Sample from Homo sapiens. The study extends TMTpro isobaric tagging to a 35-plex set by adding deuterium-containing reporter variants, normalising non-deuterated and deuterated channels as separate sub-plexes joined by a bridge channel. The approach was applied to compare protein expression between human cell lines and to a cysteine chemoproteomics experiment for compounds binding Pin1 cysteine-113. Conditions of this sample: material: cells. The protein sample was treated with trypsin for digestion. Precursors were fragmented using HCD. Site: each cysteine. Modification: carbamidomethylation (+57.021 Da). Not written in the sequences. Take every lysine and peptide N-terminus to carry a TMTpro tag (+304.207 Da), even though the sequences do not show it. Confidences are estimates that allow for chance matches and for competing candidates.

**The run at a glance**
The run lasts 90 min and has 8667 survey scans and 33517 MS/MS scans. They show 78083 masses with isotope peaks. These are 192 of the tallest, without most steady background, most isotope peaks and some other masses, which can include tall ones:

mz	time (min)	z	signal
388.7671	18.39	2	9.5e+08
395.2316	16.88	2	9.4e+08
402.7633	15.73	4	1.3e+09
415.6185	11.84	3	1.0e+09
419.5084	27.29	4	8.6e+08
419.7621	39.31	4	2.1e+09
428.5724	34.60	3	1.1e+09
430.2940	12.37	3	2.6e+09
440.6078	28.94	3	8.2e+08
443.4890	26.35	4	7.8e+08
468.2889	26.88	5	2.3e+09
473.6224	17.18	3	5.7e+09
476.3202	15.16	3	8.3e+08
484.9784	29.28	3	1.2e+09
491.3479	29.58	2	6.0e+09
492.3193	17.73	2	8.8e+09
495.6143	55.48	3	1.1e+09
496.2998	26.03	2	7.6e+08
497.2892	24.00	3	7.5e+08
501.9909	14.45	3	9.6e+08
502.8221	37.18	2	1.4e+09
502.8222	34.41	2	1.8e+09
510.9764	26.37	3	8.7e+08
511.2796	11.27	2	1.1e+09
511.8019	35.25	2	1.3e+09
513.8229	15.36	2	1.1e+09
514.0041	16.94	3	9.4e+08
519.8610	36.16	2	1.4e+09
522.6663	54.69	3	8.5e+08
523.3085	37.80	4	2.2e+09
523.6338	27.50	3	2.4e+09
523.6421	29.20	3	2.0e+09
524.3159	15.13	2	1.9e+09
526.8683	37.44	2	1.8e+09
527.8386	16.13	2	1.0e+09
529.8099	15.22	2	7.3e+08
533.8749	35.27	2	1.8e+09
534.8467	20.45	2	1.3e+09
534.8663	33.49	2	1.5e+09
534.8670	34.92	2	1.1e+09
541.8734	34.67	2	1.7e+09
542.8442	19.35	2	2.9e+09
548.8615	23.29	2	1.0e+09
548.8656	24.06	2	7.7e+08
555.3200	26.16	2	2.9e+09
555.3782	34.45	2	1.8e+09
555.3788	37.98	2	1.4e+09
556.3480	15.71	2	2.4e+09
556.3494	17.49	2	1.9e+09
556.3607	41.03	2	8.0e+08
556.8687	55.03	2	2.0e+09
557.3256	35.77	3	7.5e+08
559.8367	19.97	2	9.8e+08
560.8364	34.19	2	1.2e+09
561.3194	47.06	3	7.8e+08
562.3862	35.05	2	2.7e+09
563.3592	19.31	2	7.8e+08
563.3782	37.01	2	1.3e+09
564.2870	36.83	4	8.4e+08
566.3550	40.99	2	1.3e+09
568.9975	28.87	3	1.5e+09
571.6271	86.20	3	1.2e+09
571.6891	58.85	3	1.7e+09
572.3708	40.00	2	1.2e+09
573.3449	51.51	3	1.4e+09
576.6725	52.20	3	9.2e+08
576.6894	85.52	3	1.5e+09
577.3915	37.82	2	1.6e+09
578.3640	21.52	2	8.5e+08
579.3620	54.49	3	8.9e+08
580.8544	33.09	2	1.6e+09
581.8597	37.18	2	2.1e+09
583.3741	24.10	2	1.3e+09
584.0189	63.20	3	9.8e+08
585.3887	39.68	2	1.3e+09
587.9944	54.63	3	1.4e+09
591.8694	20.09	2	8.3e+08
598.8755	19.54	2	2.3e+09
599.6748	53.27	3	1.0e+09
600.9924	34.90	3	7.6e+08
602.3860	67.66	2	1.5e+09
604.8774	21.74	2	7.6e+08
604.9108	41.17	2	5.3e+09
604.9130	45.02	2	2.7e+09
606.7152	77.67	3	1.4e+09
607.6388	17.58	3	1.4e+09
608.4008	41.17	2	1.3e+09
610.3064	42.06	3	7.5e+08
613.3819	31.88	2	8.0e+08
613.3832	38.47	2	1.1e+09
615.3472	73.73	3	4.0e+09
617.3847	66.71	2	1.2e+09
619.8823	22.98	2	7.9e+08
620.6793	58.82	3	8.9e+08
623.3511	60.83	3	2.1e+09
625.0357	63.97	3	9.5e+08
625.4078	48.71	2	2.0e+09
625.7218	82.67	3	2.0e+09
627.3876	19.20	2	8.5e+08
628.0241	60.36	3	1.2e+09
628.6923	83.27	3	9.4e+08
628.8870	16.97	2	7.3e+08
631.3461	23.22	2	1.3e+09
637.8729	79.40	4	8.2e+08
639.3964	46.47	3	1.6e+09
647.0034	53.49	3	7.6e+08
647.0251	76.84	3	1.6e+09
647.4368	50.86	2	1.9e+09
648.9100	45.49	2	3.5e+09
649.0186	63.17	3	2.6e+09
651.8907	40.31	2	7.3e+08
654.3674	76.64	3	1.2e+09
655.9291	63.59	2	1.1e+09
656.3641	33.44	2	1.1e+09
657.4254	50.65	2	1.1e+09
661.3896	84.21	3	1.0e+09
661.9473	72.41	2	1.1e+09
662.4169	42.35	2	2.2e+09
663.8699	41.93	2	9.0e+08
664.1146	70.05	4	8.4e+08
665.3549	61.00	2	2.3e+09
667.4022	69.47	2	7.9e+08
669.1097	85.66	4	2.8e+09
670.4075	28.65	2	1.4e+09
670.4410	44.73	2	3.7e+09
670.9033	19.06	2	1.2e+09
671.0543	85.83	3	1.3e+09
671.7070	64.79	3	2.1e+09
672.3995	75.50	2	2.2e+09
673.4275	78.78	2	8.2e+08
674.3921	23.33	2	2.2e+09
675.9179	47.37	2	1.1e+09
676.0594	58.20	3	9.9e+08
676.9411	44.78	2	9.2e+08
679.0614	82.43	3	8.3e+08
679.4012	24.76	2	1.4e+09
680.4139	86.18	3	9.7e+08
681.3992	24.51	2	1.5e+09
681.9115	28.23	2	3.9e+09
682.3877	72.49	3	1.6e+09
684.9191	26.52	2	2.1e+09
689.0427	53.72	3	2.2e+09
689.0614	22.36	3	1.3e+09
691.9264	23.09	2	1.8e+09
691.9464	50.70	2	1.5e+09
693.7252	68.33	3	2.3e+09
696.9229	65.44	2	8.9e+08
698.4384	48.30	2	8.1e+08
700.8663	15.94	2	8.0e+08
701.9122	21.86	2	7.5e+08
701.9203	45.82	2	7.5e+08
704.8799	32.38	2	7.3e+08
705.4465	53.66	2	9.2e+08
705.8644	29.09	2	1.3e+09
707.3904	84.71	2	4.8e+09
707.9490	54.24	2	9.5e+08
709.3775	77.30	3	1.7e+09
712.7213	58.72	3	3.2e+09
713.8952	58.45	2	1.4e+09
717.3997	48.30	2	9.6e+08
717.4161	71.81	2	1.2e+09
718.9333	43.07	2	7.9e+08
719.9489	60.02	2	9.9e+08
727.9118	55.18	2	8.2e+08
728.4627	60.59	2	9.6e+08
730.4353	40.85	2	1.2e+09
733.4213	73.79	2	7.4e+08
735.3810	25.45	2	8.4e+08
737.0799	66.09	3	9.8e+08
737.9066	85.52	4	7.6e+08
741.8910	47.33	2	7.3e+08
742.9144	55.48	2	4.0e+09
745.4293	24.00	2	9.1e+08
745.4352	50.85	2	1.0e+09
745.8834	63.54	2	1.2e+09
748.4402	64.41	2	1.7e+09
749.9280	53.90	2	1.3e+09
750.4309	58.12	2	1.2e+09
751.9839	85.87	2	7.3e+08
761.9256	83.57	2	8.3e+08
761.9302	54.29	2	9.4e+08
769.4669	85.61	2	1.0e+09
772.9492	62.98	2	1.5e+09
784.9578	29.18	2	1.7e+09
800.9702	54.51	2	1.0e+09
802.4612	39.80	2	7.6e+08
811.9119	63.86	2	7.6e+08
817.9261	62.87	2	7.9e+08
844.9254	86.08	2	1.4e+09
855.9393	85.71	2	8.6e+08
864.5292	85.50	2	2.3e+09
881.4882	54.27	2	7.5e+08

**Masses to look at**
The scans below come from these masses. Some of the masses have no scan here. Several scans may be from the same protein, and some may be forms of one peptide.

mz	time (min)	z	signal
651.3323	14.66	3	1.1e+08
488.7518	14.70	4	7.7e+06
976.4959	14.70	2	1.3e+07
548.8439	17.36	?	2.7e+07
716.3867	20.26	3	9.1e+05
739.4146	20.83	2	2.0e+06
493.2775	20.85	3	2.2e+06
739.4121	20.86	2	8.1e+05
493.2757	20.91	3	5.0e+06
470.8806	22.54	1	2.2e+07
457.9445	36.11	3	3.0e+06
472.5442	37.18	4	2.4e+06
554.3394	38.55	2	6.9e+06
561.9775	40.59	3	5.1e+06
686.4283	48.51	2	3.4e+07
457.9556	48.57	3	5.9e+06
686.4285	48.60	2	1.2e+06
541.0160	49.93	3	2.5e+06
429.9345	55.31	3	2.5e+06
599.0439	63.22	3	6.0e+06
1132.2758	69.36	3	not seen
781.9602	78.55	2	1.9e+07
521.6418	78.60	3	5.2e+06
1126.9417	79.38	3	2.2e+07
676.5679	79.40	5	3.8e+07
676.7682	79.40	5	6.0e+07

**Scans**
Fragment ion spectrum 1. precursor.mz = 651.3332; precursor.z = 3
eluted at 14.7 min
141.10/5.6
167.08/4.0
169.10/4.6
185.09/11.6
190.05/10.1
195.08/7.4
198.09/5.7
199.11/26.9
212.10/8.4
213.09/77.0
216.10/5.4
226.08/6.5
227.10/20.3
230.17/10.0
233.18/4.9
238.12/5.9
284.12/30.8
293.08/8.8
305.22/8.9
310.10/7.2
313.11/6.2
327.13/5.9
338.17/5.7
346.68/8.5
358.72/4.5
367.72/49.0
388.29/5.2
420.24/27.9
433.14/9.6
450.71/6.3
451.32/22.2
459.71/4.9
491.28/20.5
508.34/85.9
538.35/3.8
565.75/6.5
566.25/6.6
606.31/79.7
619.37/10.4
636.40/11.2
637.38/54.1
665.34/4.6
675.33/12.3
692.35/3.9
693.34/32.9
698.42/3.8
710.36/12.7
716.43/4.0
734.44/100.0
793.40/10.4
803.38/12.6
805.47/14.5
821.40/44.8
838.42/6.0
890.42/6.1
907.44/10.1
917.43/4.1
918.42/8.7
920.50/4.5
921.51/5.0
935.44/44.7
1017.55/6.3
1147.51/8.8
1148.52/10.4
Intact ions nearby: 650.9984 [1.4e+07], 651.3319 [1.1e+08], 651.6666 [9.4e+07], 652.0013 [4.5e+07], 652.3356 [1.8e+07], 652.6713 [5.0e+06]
Peak assignments: 451.32 (y1), 508.34 (y2), 637.38 (y3), 734.44 (y4), 367.72 (y4(2+)), 805.47 (y5), 920.50 (y6), 1017.55 (y7), 420.24 (b1), 491.28 (b2), 606.31 (b3), 693.34 (b4), 821.40 (b5), 935.44 (b6), 1147.51 (b8), 619.37 (y3-18), 716.43 (y4-18), 358.72 (y4-18(2+)), 675.33 (b4-18), 803.38 (b5-18), 917.43 (b6-18), 918.42 (b6-17), 665.34 (a4), 793.40 (a5), 907.44 (a6), 141.10 (internal-AP-28), 169.10 (internal-AP), 185.09 (internal-PD-28), 198.09 (internal-SQ-18), 199.11 (internal-PE-28), 212.10 (internal-NP), 213.09 (internal-PD), 216.10 (internal-SQ), 227.10 (internal-PE), 284.12 (internal-PDA), 327.13 (internal-NPD), 305.22 (tag ion), 921.51 (y6 iso1), 1148.52 (b8 iso1)
Peptide: DADSQNPDAPEGK
Certainty: confident, 99%
Protein: Coatomer subunit alpha (COPA, P53621)

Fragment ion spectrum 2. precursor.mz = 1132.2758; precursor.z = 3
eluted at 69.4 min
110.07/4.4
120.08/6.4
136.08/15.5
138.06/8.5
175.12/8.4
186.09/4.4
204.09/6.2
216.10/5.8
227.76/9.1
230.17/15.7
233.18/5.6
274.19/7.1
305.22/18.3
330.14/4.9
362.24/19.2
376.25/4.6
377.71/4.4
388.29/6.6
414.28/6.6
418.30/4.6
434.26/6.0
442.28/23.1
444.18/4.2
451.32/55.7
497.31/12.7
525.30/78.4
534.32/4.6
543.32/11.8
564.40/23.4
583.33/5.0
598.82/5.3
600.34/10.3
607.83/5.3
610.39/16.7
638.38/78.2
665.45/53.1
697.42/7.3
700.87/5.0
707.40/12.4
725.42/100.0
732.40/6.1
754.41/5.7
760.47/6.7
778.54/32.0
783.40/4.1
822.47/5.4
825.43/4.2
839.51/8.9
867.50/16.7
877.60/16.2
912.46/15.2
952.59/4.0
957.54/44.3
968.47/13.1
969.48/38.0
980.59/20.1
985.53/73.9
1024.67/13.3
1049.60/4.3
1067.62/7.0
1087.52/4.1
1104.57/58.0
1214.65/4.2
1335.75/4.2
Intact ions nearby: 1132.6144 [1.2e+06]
Peak assignments: 451.32 (y1), 564.40 (y2), 665.45 (y3), 778.54 (y4), 877.60 (y5), 1024.67 (y6), 442.28 (b1), 543.32 (b2), 600.34 (b3), 754.41 (b5), 377.71 (b5(2+)), 867.50 (b6), 434.26 (b6(2+)), 980.59 (b7), 1067.62 (b8), 534.32 (b8(2+)), 1214.65 (b9), 607.83 (b9(2+)), 1049.60 (b8-18), 598.82 (b9-18(2+)), 1335.75 (b11-64), 414.28 (a1), 839.51 (a6), 952.59 (a7), 186.09 (internal-AN), 216.10 (internal-NT), 330.14 (internal-NTN), 444.18 (internal-NTNN), 110.07 (Imm-H), 120.08 (Imm-F), 305.22 (tag ion)
Peptide: HTGPGLLSM(ox)ANQGQNTNNSQFVITLK
Certainty: confident, 99%
Protein: E3 SUMO-protein ligase RanBP2 (RANBP2, P49792)

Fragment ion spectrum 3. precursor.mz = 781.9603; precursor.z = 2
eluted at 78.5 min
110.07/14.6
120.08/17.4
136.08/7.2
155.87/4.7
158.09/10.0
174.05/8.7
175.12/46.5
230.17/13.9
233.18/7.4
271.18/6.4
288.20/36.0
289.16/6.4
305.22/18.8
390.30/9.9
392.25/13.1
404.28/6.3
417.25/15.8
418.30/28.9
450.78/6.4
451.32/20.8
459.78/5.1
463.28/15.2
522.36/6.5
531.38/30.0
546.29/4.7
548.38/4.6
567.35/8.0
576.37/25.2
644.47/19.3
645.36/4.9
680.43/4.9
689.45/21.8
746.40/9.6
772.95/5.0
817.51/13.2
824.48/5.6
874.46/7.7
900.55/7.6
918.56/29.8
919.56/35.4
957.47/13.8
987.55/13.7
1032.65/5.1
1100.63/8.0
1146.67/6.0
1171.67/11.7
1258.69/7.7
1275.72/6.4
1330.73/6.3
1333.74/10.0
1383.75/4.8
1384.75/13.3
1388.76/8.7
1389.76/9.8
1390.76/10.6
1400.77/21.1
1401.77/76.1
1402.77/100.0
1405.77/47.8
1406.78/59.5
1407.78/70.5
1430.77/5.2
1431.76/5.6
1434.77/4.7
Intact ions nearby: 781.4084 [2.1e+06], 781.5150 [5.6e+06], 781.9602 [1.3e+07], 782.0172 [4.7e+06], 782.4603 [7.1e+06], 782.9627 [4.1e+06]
Peak assignments: 175.12 (y1), 288.20 (y2), 417.25 (y3), 546.29 (y4), 645.36 (y5), 746.40 (y6), 874.46 (y7), 987.55 (y8), 1100.63 (y9), 1171.67 (y10), 392.25 (b1), 463.28 (b2), 576.37 (b3), 689.45 (b4), 817.51 (b5), 918.56 (b6), 1146.67 (b8), 1275.72 (b9), 158.09 (y1-17), 271.18 (y2-17), 900.55 (b6-18), 1258.69 (b9-17), 548.38 (a3), 772.95 (precursor-18(2+)), 305.22 (tag ion)
Peptide: SALLQTVEELR
Certainty: confident, 99%
Protein: TBC1 domain family member 1 (TBC1D1, Q86TI0)

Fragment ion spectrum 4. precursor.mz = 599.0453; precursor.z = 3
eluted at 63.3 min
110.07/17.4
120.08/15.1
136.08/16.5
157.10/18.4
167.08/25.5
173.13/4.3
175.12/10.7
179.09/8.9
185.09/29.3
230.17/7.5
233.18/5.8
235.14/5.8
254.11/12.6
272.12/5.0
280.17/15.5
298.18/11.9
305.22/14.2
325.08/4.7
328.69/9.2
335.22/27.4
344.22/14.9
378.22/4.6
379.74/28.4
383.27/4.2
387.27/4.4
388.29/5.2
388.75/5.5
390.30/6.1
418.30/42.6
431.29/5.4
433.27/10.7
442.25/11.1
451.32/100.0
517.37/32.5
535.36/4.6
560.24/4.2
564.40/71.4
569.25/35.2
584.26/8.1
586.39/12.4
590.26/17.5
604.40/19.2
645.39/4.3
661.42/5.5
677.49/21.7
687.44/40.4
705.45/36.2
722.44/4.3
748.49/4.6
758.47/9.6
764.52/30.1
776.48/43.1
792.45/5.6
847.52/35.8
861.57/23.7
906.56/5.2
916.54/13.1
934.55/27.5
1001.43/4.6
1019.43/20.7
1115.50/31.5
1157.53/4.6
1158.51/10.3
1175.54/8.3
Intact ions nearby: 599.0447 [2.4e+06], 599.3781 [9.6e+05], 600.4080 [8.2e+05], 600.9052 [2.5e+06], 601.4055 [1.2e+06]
Peak assignments: 451.32 (y1), 564.40 (y2), 677.49 (y3), 764.52 (y4), 861.57 (y5), 431.29 (y5(2+)), 418.30 (b1), 517.37 (b2), 604.40 (b3), 705.45 (b4), 776.48 (b5), 847.52 (b6), 934.55 (b7), 586.39 (b3-18), 687.44 (b4-18), 758.47 (b5-18), 916.54 (b7-18), 390.30 (a1), 748.49 (a5), 906.56 (a7), 157.10 (internal-SP-28), 167.08 (internal-SP-18), 185.09 (internal-SP), 254.11 (internal-SPS-18), 272.12 (internal-SPS), 280.17 (internal-PSL-18), 298.18 (internal-PSL), 305.22 (tag ion)
Peptide: LVSTAASPSLIK
Certainty: confident, 99%
Protein: Lamina-associated polypeptide 2, isoform alpha (TMPO, P42166)

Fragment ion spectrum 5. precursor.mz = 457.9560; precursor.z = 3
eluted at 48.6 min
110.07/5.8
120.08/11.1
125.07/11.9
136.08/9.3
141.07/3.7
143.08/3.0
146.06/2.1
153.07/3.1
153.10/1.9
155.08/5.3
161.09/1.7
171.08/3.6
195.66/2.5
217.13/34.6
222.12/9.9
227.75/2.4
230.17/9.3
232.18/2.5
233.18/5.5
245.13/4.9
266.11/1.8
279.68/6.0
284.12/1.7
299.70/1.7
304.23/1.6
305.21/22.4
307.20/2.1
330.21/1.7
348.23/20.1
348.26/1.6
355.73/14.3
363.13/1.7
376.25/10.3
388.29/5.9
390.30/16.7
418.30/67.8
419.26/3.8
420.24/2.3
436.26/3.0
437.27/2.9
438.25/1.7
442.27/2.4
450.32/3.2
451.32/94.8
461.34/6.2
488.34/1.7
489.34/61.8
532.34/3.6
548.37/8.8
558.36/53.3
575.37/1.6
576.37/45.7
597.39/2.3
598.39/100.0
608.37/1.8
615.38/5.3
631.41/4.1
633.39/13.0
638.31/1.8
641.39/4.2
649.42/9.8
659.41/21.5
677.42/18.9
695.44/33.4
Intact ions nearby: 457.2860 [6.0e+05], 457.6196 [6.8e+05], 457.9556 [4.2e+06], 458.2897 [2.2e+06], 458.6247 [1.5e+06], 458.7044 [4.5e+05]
Peak assignments: 451.32 (y1), 598.39 (y2), 299.70 (y2(2+)), 695.44 (y3), 348.23 (y3(2+)), 418.30 (b1), 489.34 (b2), 576.37 (b3), 677.42 (b4), 558.36 (b3-18), 659.41 (b4-18), 390.30 (a1), 461.34 (a2), 548.37 (a3), 649.42 (a4), 217.13 (internal-PF-28), 245.13 (internal-PF), 120.08 (Imm-F), 305.21 (tag ion)
Peptide: LASTPFK
Certainty: fairly confident, 95%
Protein: Lamina-associated polypeptide 2, isoform alpha (TMPO, P42166)

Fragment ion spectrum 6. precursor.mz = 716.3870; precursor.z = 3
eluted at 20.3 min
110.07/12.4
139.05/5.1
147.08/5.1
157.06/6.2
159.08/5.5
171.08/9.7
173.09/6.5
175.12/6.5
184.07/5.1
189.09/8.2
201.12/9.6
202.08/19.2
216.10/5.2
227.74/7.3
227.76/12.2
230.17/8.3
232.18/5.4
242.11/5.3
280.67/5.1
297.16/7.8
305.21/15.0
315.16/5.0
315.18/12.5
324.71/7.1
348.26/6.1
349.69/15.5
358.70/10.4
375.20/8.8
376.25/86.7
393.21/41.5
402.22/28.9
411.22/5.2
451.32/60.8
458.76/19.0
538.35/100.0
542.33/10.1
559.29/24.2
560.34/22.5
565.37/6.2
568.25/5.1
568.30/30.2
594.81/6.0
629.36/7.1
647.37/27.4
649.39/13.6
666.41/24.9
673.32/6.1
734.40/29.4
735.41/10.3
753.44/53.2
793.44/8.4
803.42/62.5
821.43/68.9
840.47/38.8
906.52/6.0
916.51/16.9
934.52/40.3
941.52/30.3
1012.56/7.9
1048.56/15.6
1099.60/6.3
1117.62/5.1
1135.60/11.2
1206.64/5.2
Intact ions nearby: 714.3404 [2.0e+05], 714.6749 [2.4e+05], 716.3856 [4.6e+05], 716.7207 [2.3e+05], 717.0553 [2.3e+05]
Peak assignments: 451.32 (y1), 538.35 (y2), 666.41 (y3), 753.44 (y4), 840.47 (y5), 941.52 (y6), 1012.56 (y7), 1099.60 (y8), 376.25 (b1), 560.34 (b3), 647.37 (b4), 734.40 (b5), 821.43 (b6), 934.52 (b7), 1048.56 (b8), 1135.60 (b9), 1206.64 (b10), 649.39 (y3-17), 324.71 (y3-18(2+)), 542.33 (b3-18), 629.36 (b4-18), 803.42 (b6-18), 916.51 (b7-18), 348.26 (a1), 793.44 (a6), 906.52 (a7), 159.08 (internal-SA), 171.08 (internal-TS-18), 173.09 (internal-AT), 184.07 (internal-NS-18), 189.09 (internal-TS), 201.12 (internal-SL), 202.08 (internal-NS), 216.10 (internal-SQ), 297.16 (internal-SLN-18), 315.16 (internal-SLN), 305.21 (tag ion)
Peptide: APSSSSLNSATSSQSK
Certainty: confident, 99%
Protein: DnaJ homolog subfamily C member 21 (DNAJC21, Q5F1R6)

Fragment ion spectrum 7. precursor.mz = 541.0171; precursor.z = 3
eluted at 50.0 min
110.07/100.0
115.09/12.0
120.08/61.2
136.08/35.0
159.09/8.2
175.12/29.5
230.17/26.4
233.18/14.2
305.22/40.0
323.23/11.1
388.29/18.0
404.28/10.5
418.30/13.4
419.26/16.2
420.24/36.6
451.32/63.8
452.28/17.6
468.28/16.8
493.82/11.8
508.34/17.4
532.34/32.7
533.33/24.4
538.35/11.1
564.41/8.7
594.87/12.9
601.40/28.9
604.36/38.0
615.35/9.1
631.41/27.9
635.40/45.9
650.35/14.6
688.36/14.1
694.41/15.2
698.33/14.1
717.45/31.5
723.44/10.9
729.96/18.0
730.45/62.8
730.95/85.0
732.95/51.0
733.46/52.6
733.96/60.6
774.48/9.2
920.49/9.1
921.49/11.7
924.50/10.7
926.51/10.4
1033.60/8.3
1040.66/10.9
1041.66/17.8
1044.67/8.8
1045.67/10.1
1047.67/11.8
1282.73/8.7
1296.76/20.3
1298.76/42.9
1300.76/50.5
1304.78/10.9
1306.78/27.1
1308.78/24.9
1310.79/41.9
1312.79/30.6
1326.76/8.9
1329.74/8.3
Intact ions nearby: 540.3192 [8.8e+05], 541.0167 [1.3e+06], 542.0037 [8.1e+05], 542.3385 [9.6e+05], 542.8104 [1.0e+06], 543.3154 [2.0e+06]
Peak assignments: 451.32 (y1), 538.35 (y2), 635.40 (y3), 601.40 (y8(2+)), 420.24 (b1), 533.33 (b2), 604.36 (b3), 717.45 (b4), 493.82 (b6(2+)), 774.48 (y4-17), 305.22 (tag ion)
Peptide: DLALLRPSK
Certainty: confident, 99%
Protein: Pecanex-like protein 3 (PCNX3, Q9H6A9)

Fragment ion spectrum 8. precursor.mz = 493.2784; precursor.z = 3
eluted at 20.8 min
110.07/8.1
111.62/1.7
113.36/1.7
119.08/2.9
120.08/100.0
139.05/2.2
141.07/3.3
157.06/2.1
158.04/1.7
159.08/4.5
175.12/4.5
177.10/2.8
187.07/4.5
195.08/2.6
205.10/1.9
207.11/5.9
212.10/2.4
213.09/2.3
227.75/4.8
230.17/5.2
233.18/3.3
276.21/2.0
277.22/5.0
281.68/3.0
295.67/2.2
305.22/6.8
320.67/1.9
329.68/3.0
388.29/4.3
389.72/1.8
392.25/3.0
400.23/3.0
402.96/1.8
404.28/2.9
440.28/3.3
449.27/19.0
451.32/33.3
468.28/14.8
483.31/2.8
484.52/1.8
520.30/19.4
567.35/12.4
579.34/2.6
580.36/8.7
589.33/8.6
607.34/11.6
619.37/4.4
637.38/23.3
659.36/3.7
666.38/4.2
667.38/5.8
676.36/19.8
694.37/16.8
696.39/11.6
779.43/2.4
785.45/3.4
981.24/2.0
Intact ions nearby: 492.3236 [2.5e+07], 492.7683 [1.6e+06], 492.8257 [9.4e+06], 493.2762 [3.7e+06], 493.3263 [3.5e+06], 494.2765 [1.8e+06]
Peak assignments: 451.32 (y1), 580.36 (y2), 637.38 (y3), 392.25 (b1), 449.27 (b2), 520.30 (b3), 607.34 (b4), 694.37 (b5), 281.68 (y2-18(2+)), 619.37 (y3-18), 589.33 (b4-18), 676.36 (b5-18), 579.34 (a4), 666.38 (a5), 141.07 (internal-AS-18), 159.08 (internal-AS), 177.10 (internal-FG-28), 187.07 (internal-GE), 205.10 (internal-FG), 120.08 (Imm-F), 305.22 (tag ion)
Peptide: SGASSFGEK
Certainty: confident, 99%
Protein: Mediator of RNA polymerase II transcription subunit 16 (MED16, Q9Y2X0)

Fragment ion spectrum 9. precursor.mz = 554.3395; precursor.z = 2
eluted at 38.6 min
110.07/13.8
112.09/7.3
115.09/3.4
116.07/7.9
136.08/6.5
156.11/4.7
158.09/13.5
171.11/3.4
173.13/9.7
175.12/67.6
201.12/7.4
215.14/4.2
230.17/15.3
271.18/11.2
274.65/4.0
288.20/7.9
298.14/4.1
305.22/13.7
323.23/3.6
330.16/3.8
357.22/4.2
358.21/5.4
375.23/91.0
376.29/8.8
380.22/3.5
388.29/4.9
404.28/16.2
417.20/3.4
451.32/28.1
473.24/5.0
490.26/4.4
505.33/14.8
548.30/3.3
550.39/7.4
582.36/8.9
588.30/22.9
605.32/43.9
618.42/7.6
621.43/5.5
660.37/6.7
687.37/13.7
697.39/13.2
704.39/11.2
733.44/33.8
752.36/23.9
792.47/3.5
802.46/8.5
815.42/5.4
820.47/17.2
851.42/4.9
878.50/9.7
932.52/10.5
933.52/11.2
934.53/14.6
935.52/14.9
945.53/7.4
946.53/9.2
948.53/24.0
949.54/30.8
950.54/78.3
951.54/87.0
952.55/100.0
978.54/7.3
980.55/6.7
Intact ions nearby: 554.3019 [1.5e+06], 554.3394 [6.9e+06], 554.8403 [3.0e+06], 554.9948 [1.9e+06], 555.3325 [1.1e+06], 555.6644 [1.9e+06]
Peak assignments: 175.12 (y1), 288.20 (y2), 375.23 (y3), 490.26 (y4), 704.39 (y6), 404.28 (b1), 505.33 (b2), 618.42 (b3), 733.44 (b4), 820.47 (b5), 158.09 (y1-17), 271.18 (y2-17), 357.22 (y3-18), 358.21 (y3-17), 473.24 (y4-17), 687.37 (y6-17), 802.46 (b5-18), 376.29 (a1), 330.16 (internal-TLD), 417.20 (internal-TLDS), 112.09 (Imm-R-17), 305.22 (tag ion)
Peptide: VTLDSLR
Certainty: confident, 99%
Protein: Integrin alpha-1 (ITGA1, P56199)

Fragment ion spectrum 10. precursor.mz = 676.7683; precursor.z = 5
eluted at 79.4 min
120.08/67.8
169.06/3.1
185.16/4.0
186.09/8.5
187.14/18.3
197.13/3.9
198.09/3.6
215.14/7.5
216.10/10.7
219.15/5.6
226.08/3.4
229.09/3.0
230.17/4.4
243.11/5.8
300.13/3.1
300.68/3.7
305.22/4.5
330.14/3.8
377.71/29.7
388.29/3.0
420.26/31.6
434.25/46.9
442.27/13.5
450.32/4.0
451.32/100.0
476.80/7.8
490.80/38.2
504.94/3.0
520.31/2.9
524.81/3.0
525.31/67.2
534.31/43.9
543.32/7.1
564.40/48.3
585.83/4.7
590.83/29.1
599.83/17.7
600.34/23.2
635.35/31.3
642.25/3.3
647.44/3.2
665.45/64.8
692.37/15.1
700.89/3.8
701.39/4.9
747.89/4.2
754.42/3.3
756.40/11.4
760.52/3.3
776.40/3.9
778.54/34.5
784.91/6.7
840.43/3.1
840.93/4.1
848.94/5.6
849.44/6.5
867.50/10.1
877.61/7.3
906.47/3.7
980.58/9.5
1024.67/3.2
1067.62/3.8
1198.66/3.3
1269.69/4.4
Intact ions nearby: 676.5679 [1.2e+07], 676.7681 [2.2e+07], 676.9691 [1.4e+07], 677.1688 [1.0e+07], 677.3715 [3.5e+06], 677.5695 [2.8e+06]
Peak assignments: 451.32 (y1), 564.40 (y2), 665.45 (y3), 778.54 (y4), 877.61 (y5), 1024.67 (y6), 442.27 (b1), 543.32 (b2), 600.34 (b3), 300.68 (b3(2+)), 754.42 (b5), 377.71 (b5(2+)), 867.50 (b6), 434.25 (b6(2+)), 980.58 (b7), 490.80 (b7(2+)), 1067.62 (b8), 534.31 (b8(2+)), 1198.66 (b9), 599.83 (b9(2+)), 1269.69 (b10), 635.35 (b10(2+)), 692.37 (b11(2+)), 756.40 (b12(2+)), 784.91 (b13(2+)), 848.94 (b14(2+)), 647.44 (y3-18), 760.52 (y4-18), 525.31 (b2-18), 590.83 (b9-18(2+)), 747.89 (b12-17(2+)), 776.40 (b13-17(2+)), 840.43 (b14-17(2+)), 186.09 (internal-AN), 187.14 (internal-IT-28), 197.13 (internal-IT-18), 198.09 (internal-NT-18), 215.14 (internal-IT), 216.10 (internal-NT), 229.09 (internal-NN), 243.11 (internal-NQ), 300.13 (internal-NQG), 330.14 (internal-NTN), 120.08 (Imm-F), 305.22 (tag ion), 840.93 (b14-17(2+) iso1), 849.44 (b14(2+) iso1)
Peptide: HTGPGLLSMANQGQNTNNSQFVITLK selected as M+1
Certainty: leaning, 70%
Not ruled out: HTGPGLLSMANQGQN(deam)TNNSQFVITLK, doubtful, 10%; HTGPGLLSMANQGQNTN(deam)NSQFVITLK, doubtful, 5%; something else, doubtful, 15%
Protein: E3 SUMO-protein ligase RanBP2 (RANBP2, P49792)

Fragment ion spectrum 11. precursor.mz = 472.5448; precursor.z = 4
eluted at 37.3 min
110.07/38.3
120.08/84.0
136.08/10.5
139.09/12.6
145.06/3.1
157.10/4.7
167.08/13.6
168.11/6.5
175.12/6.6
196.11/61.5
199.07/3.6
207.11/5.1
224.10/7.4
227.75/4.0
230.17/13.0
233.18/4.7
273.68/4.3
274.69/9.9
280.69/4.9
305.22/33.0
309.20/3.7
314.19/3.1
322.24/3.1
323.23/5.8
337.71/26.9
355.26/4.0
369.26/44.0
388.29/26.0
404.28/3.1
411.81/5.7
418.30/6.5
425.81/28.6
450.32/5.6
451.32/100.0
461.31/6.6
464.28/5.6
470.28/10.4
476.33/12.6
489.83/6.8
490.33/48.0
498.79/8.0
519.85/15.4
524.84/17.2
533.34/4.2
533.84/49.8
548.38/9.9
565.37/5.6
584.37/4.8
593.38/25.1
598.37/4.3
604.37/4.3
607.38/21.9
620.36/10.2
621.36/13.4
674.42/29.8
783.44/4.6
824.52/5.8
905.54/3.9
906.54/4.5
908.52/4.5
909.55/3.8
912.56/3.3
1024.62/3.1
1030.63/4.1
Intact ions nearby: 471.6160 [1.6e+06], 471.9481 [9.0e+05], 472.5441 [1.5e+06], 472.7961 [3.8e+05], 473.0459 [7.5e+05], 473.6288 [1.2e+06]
Peak assignments: 451.32 (y1), 548.38 (y2), 274.69 (y2(2+)), 309.20 (y3(2+)), 674.42 (y4), 337.71 (y4(2+)), 908.52 (y6), 369.26 (b1(2+)), 425.81 (b2(2+)), 490.33 (b3(2+)), 533.84 (b4(2+)), 607.38 (b5(2+)), 524.84 (b4-18(2+)), 598.37 (b5-18(2+)), 139.09 (internal-S(-h2o)P-28), 167.08 (internal-S(-h2o)P), 224.10 (internal-GS(-h2o)P), 120.08 (Imm-F), 305.22 (tag ion)
Peptide: KIESFGS(-h2o)PK
Certainty: fairly confident, 90%
Protein: E3 SUMO-protein ligase RanBP2 (RANBP2, P49792)

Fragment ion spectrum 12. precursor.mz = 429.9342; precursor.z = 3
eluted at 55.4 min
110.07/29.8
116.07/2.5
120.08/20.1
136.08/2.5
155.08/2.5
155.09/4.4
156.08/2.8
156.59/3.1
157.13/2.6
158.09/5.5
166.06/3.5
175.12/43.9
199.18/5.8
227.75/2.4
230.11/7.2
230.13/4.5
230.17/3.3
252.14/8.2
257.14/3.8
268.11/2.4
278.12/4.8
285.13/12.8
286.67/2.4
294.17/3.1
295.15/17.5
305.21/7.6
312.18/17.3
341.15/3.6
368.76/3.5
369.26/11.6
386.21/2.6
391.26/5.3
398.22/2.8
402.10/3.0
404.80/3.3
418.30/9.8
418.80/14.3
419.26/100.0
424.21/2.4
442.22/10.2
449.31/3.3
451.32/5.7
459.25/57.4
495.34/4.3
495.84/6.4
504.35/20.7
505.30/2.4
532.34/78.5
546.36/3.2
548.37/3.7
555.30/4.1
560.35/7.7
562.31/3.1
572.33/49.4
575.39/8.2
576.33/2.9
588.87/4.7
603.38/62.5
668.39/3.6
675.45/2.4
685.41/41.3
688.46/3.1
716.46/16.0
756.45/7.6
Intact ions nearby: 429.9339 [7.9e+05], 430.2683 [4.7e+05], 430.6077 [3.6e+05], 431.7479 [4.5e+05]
Peak assignments: 175.12 (y1), 312.18 (y2), 156.59 (y2(2+)), 459.25 (y3), 230.13 (y3(2+)), 572.33 (y4), 286.67 (y4(2+)), 685.41 (y5), 756.45 (y6), 419.26 (b1), 532.34 (b2), 603.38 (b3), 716.46 (b4), 158.09 (y1-17), 294.17 (y2-18), 295.15 (y2-17), 442.22 (y3-17), 555.30 (y4-17), 668.39 (y5-17), 391.26 (a1), 504.35 (a2), 575.39 (a3), 257.14 (internal-FH-28), 285.13 (internal-FH), 398.22 (internal-IFH), 110.07 (Imm-H), 120.08 (Imm-F), 305.21 (tag ion)
Peptide: NLALIFHR
Certainty: confident, 99%
Protein: E3 SUMO-protein ligase RanBP2 (RANBP2, P49792) (or a close relative)

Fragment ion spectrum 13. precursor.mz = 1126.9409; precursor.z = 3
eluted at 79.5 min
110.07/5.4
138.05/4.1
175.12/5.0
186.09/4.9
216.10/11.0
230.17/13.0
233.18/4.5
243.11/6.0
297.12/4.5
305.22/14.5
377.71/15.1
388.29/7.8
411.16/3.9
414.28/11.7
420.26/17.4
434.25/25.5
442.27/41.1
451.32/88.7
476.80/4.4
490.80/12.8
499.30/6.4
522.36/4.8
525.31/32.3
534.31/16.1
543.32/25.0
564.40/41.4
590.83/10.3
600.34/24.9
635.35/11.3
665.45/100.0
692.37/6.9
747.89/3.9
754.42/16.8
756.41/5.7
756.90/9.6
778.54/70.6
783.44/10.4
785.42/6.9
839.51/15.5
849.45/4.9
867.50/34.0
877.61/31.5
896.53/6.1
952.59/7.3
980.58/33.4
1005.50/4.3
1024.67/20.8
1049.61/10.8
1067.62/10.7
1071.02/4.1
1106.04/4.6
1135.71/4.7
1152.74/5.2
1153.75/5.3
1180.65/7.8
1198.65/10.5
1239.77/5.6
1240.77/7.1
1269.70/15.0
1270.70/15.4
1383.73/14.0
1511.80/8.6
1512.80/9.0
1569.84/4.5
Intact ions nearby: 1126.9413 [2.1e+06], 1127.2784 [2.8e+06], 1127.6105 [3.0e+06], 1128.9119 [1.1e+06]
Relative to scan 2, this peptide measures about 16.00 Da lighter. Shared peaks include that scan's b8, b8(2+), y1, y2, y3, y4, y5 and y6. Moved by the same mass: that scan's b9 to 1198.65.
Peak assignments: 451.32 (y1), 564.40 (y2), 665.45 (y3), 778.54 (y4), 877.61 (y5), 1024.67 (y6), 1152.74 (y7), 1239.77 (y8), 442.27 (b1), 543.32 (b2), 600.34 (b3), 754.42 (b5), 377.71 (b5(2+)), 867.50 (b6), 434.25 (b6(2+)), 980.58 (b7), 490.80 (b7(2+)), 1067.62 (b8), 534.31 (b8(2+)), 1198.65 (b9), 1269.70 (b10), 635.35 (b10(2+)), 1383.73 (b11), 692.37 (b11(2+)), 1511.80 (b12), 756.41 (b12(2+)), 1135.71 (y7-17), 525.31 (b2-18), 1049.61 (b8-18), 1180.65 (b9-18), 590.83 (b9-18(2+)), 747.89 (b12-17(2+)), 414.28 (a1), 839.51 (a6), 952.59 (a7), 186.09 (internal-AN), 216.10 (internal-NT), 243.11 (internal-NQ), 110.07 (Imm-H), 305.22 (tag ion), 756.90 (b12(2+) iso1), 1153.75 (y7 iso1), 1240.77 (y8 iso1), 1270.70 (b10 iso1), 1512.80 (b12 iso1)
Peptide: HTGPGLLSMANQGQNTNNSQFVITLK
Certainty: confident, 99%
Protein: E3 SUMO-protein ligase RanBP2 (RANBP2, P49792)

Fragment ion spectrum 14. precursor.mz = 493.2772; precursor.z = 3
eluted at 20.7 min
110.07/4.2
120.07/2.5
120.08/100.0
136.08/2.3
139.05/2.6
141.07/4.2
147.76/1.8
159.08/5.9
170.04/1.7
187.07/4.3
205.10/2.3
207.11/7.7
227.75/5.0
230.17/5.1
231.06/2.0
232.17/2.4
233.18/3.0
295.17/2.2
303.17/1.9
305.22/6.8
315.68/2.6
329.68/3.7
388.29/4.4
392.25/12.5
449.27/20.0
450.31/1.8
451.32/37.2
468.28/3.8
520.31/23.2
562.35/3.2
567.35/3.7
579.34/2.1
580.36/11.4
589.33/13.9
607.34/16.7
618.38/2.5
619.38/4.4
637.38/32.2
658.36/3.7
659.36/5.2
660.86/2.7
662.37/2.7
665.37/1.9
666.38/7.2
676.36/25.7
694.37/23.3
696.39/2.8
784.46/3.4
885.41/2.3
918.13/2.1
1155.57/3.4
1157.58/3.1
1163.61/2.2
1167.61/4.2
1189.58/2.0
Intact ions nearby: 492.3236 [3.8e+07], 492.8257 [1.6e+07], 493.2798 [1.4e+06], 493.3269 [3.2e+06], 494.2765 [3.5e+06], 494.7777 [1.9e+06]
The same precursor as scan 8 and at about the same time. Recurring here: scan 8's b1, b2, b3, b4, b5, y1, y2 and y3.
Peak assignments: 451.32 (y1), 580.36 (y2), 637.38 (y3), 784.46 (y4), 392.25 (b1), 449.27 (b2), 520.31 (b3), 607.34 (b4), 694.37 (b5), 562.35 (y2-18), 619.38 (y3-18), 589.33 (b4-18), 676.36 (b5-18), 579.34 (a4), 666.38 (a5), 141.07 (internal-AS-18), 159.08 (internal-AS), 187.07 (internal-GE), 205.10 (internal-FG), 120.08 (Imm-F), 305.22 (tag ion)
Peptide: SGASSFGEK
Certainty: confident, 99%
Protein: Mediator of RNA polymerase II transcription subunit 16 (MED16, Q9Y2X0)

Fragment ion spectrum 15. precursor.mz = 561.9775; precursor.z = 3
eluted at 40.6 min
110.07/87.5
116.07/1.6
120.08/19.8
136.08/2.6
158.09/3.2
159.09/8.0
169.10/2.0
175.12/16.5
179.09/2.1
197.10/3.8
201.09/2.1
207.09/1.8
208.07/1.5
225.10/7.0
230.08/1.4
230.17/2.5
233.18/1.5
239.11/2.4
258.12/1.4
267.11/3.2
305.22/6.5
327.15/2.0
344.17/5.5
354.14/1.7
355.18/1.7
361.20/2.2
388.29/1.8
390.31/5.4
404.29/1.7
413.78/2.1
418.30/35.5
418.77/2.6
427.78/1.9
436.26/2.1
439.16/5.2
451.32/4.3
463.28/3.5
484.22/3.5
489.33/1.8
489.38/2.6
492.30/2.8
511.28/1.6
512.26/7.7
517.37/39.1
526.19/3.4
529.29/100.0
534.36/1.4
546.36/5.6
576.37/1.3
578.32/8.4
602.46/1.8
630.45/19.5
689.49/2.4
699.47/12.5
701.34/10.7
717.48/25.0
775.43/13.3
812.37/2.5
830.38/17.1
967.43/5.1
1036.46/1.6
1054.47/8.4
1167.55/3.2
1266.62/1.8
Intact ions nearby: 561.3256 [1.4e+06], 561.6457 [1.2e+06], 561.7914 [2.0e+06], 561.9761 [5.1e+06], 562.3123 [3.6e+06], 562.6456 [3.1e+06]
Peak assignments: 175.12 (y1), 361.20 (y2), 529.29 (y4), 701.34 (y6), 830.38 (y7), 967.43 (y8), 484.22 (y8(2+)), 1054.47 (y9), 1167.55 (y10), 1266.62 (y11), 418.30 (b1), 517.37 (b2), 630.45 (b3), 717.48 (b4), 427.78 (b5(2+)), 492.30 (b6(2+)), 578.32 (b8(2+)), 158.09 (y1-17), 344.17 (y2-17), 511.28 (y4-18), 512.26 (y4-17), 812.37 (y7-18), 1036.46 (y9-18), 699.47 (b4-18), 418.77 (b5-18(2+)), 390.31 (a1), 602.46 (a3), 689.49 (a4), 169.10 (internal-PA), 197.10 (internal-SH-28), 207.09 (internal-SH-18), 225.10 (internal-SH), 239.11 (internal-HE-28), 258.12 (internal-AW), 267.11 (internal-HE), 354.14 (internal-SHE), 355.18 (internal-PAW), 439.16 (internal-HEGD), 110.07 (Imm-H), 159.09 (Imm-W), 305.22 (tag ion)
Peptide: LVISHEGDPAWR
Certainty: confident, 99%
Protein: Pecanex-like protein 3 (PCNX3, Q9H6A9)

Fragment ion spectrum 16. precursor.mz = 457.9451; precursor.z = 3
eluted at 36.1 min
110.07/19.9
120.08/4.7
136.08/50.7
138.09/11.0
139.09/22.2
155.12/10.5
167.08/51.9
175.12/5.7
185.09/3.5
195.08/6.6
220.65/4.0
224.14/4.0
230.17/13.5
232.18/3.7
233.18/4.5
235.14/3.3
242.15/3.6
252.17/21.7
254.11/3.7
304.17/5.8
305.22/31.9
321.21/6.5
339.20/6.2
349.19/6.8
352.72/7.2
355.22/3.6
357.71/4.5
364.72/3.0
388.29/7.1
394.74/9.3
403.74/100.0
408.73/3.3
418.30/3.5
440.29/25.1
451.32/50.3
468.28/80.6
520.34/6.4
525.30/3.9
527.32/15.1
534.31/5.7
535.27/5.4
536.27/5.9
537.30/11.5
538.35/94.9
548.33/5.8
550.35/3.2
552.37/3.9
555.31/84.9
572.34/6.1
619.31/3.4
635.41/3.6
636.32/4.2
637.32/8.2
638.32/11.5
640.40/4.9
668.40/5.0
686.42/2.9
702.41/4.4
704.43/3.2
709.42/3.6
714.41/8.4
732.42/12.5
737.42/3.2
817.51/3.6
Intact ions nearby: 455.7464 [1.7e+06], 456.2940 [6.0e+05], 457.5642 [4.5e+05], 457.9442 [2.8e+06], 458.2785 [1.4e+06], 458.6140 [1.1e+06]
Peak assignments: 451.32 (y1), 538.35 (y2), 635.41 (y3), 704.43 (y4), 352.72 (y4(2+)), 817.51 (y5), 468.28 (b1), 555.31 (b2), 668.40 (b3), 737.42 (b4), 520.34 (y2-18), 686.42 (y4-18), 537.30 (b2-18), 440.29 (a1), 527.32 (a2), 640.40 (a3), 709.42 (a4), 139.09 (internal-S(-h2o)P-28), 167.08 (internal-S(-h2o)P), 185.09 (internal-PS), 254.11 (internal-S(-h2o)PS), 136.08 (Imm-Y), 305.22 (tag ion)
Peptide: YSLS(-h2o)PSK
Certainty: fairly confident, 90%
Protein: E3 SUMO-protein ligase RanBP2 (RANBP2, P49792) (or a close relative)

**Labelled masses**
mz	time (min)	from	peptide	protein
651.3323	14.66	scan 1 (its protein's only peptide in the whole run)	DADSQNPDAPEGK	COPA (rests on one peptide)
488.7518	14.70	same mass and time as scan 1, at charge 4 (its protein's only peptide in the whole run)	DADSQNPDAPEGK	COPA (rests on one peptide)
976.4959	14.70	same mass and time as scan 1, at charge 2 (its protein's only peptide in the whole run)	DADSQNPDAPEGK	COPA (rests on one peptide)
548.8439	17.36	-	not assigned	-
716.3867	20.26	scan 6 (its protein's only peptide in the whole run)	APSSSSLNSATSSQSK	DNAJC21 (rests on one peptide)
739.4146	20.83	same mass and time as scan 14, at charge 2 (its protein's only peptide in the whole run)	SGASSFGEK	MED16 (rests on one peptide)
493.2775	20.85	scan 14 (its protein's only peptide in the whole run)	SGASSFGEK	MED16 (rests on one peptide)
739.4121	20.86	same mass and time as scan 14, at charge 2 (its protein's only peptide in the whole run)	SGASSFGEK	MED16 (rests on one peptide)
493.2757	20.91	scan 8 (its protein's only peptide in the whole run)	SGASSFGEK	MED16 (rests on one peptide)
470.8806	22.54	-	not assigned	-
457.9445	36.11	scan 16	YSLS(-h2o)PSK	RANBP2 (or a close relative)
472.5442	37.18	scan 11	KIESFGS(-h2o)PK	RANBP2
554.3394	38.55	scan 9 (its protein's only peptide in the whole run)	VTLDSLR	ITGA1 (rests on one peptide)
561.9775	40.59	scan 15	LVISHEGDPAWR	PCNX3
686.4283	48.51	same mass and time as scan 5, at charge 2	LASTPFK	TMPO
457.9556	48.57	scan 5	LASTPFK	TMPO
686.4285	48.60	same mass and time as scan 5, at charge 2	LASTPFK	TMPO
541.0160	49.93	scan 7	DLALLRPSK	PCNX3
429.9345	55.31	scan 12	NLALIFHR	RANBP2 (or a close relative)
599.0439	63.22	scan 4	LVSTAASPSLIK	TMPO
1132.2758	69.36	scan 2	HTGPGLLSM(ox)ANQGQNTNNSQFVITLK	RANBP2
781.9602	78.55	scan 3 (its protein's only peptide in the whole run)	SALLQTVEELR	TBC1D1 (rests on one peptide)
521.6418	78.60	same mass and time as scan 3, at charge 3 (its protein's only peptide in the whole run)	SALLQTVEELR	TBC1D1 (rests on one peptide)
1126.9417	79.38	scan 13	HTGPGLLSMANQGQNTNNSQFVITLK	RANBP2
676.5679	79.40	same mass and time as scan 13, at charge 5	HTGPGLLSMANQGQNTNNSQFVITLK	RANBP2
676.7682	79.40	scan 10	HTGPGLLSMANQGQNTNNSQFVITLK selected as M+1 (modification uncertain)	RANBP2

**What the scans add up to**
- Scans 2, 10, 11, 12, 13 and 16: 4 peptides of E3 SUMO-protein ligase RanBP2 (RANBP2, P49792). These scans cover residues 682-689, 785-791, 3152-3177 and 3201-3209 of its 3224 residues. 2 of the peptides could also come from a close relative.
- Scans 4 and 5: 2 peptides of Lamina-associated polypeptide 2, isoform alpha (TMPO, P42166). These scans cover residues 304-315 and 668-674 of its 694 residues.
- Scans 7 and 15: 2 peptides of Pecanex-like protein 3 (PCNX3, Q9H6A9). These scans cover residues 385-393 and 1677-1688 of its 2034 residues.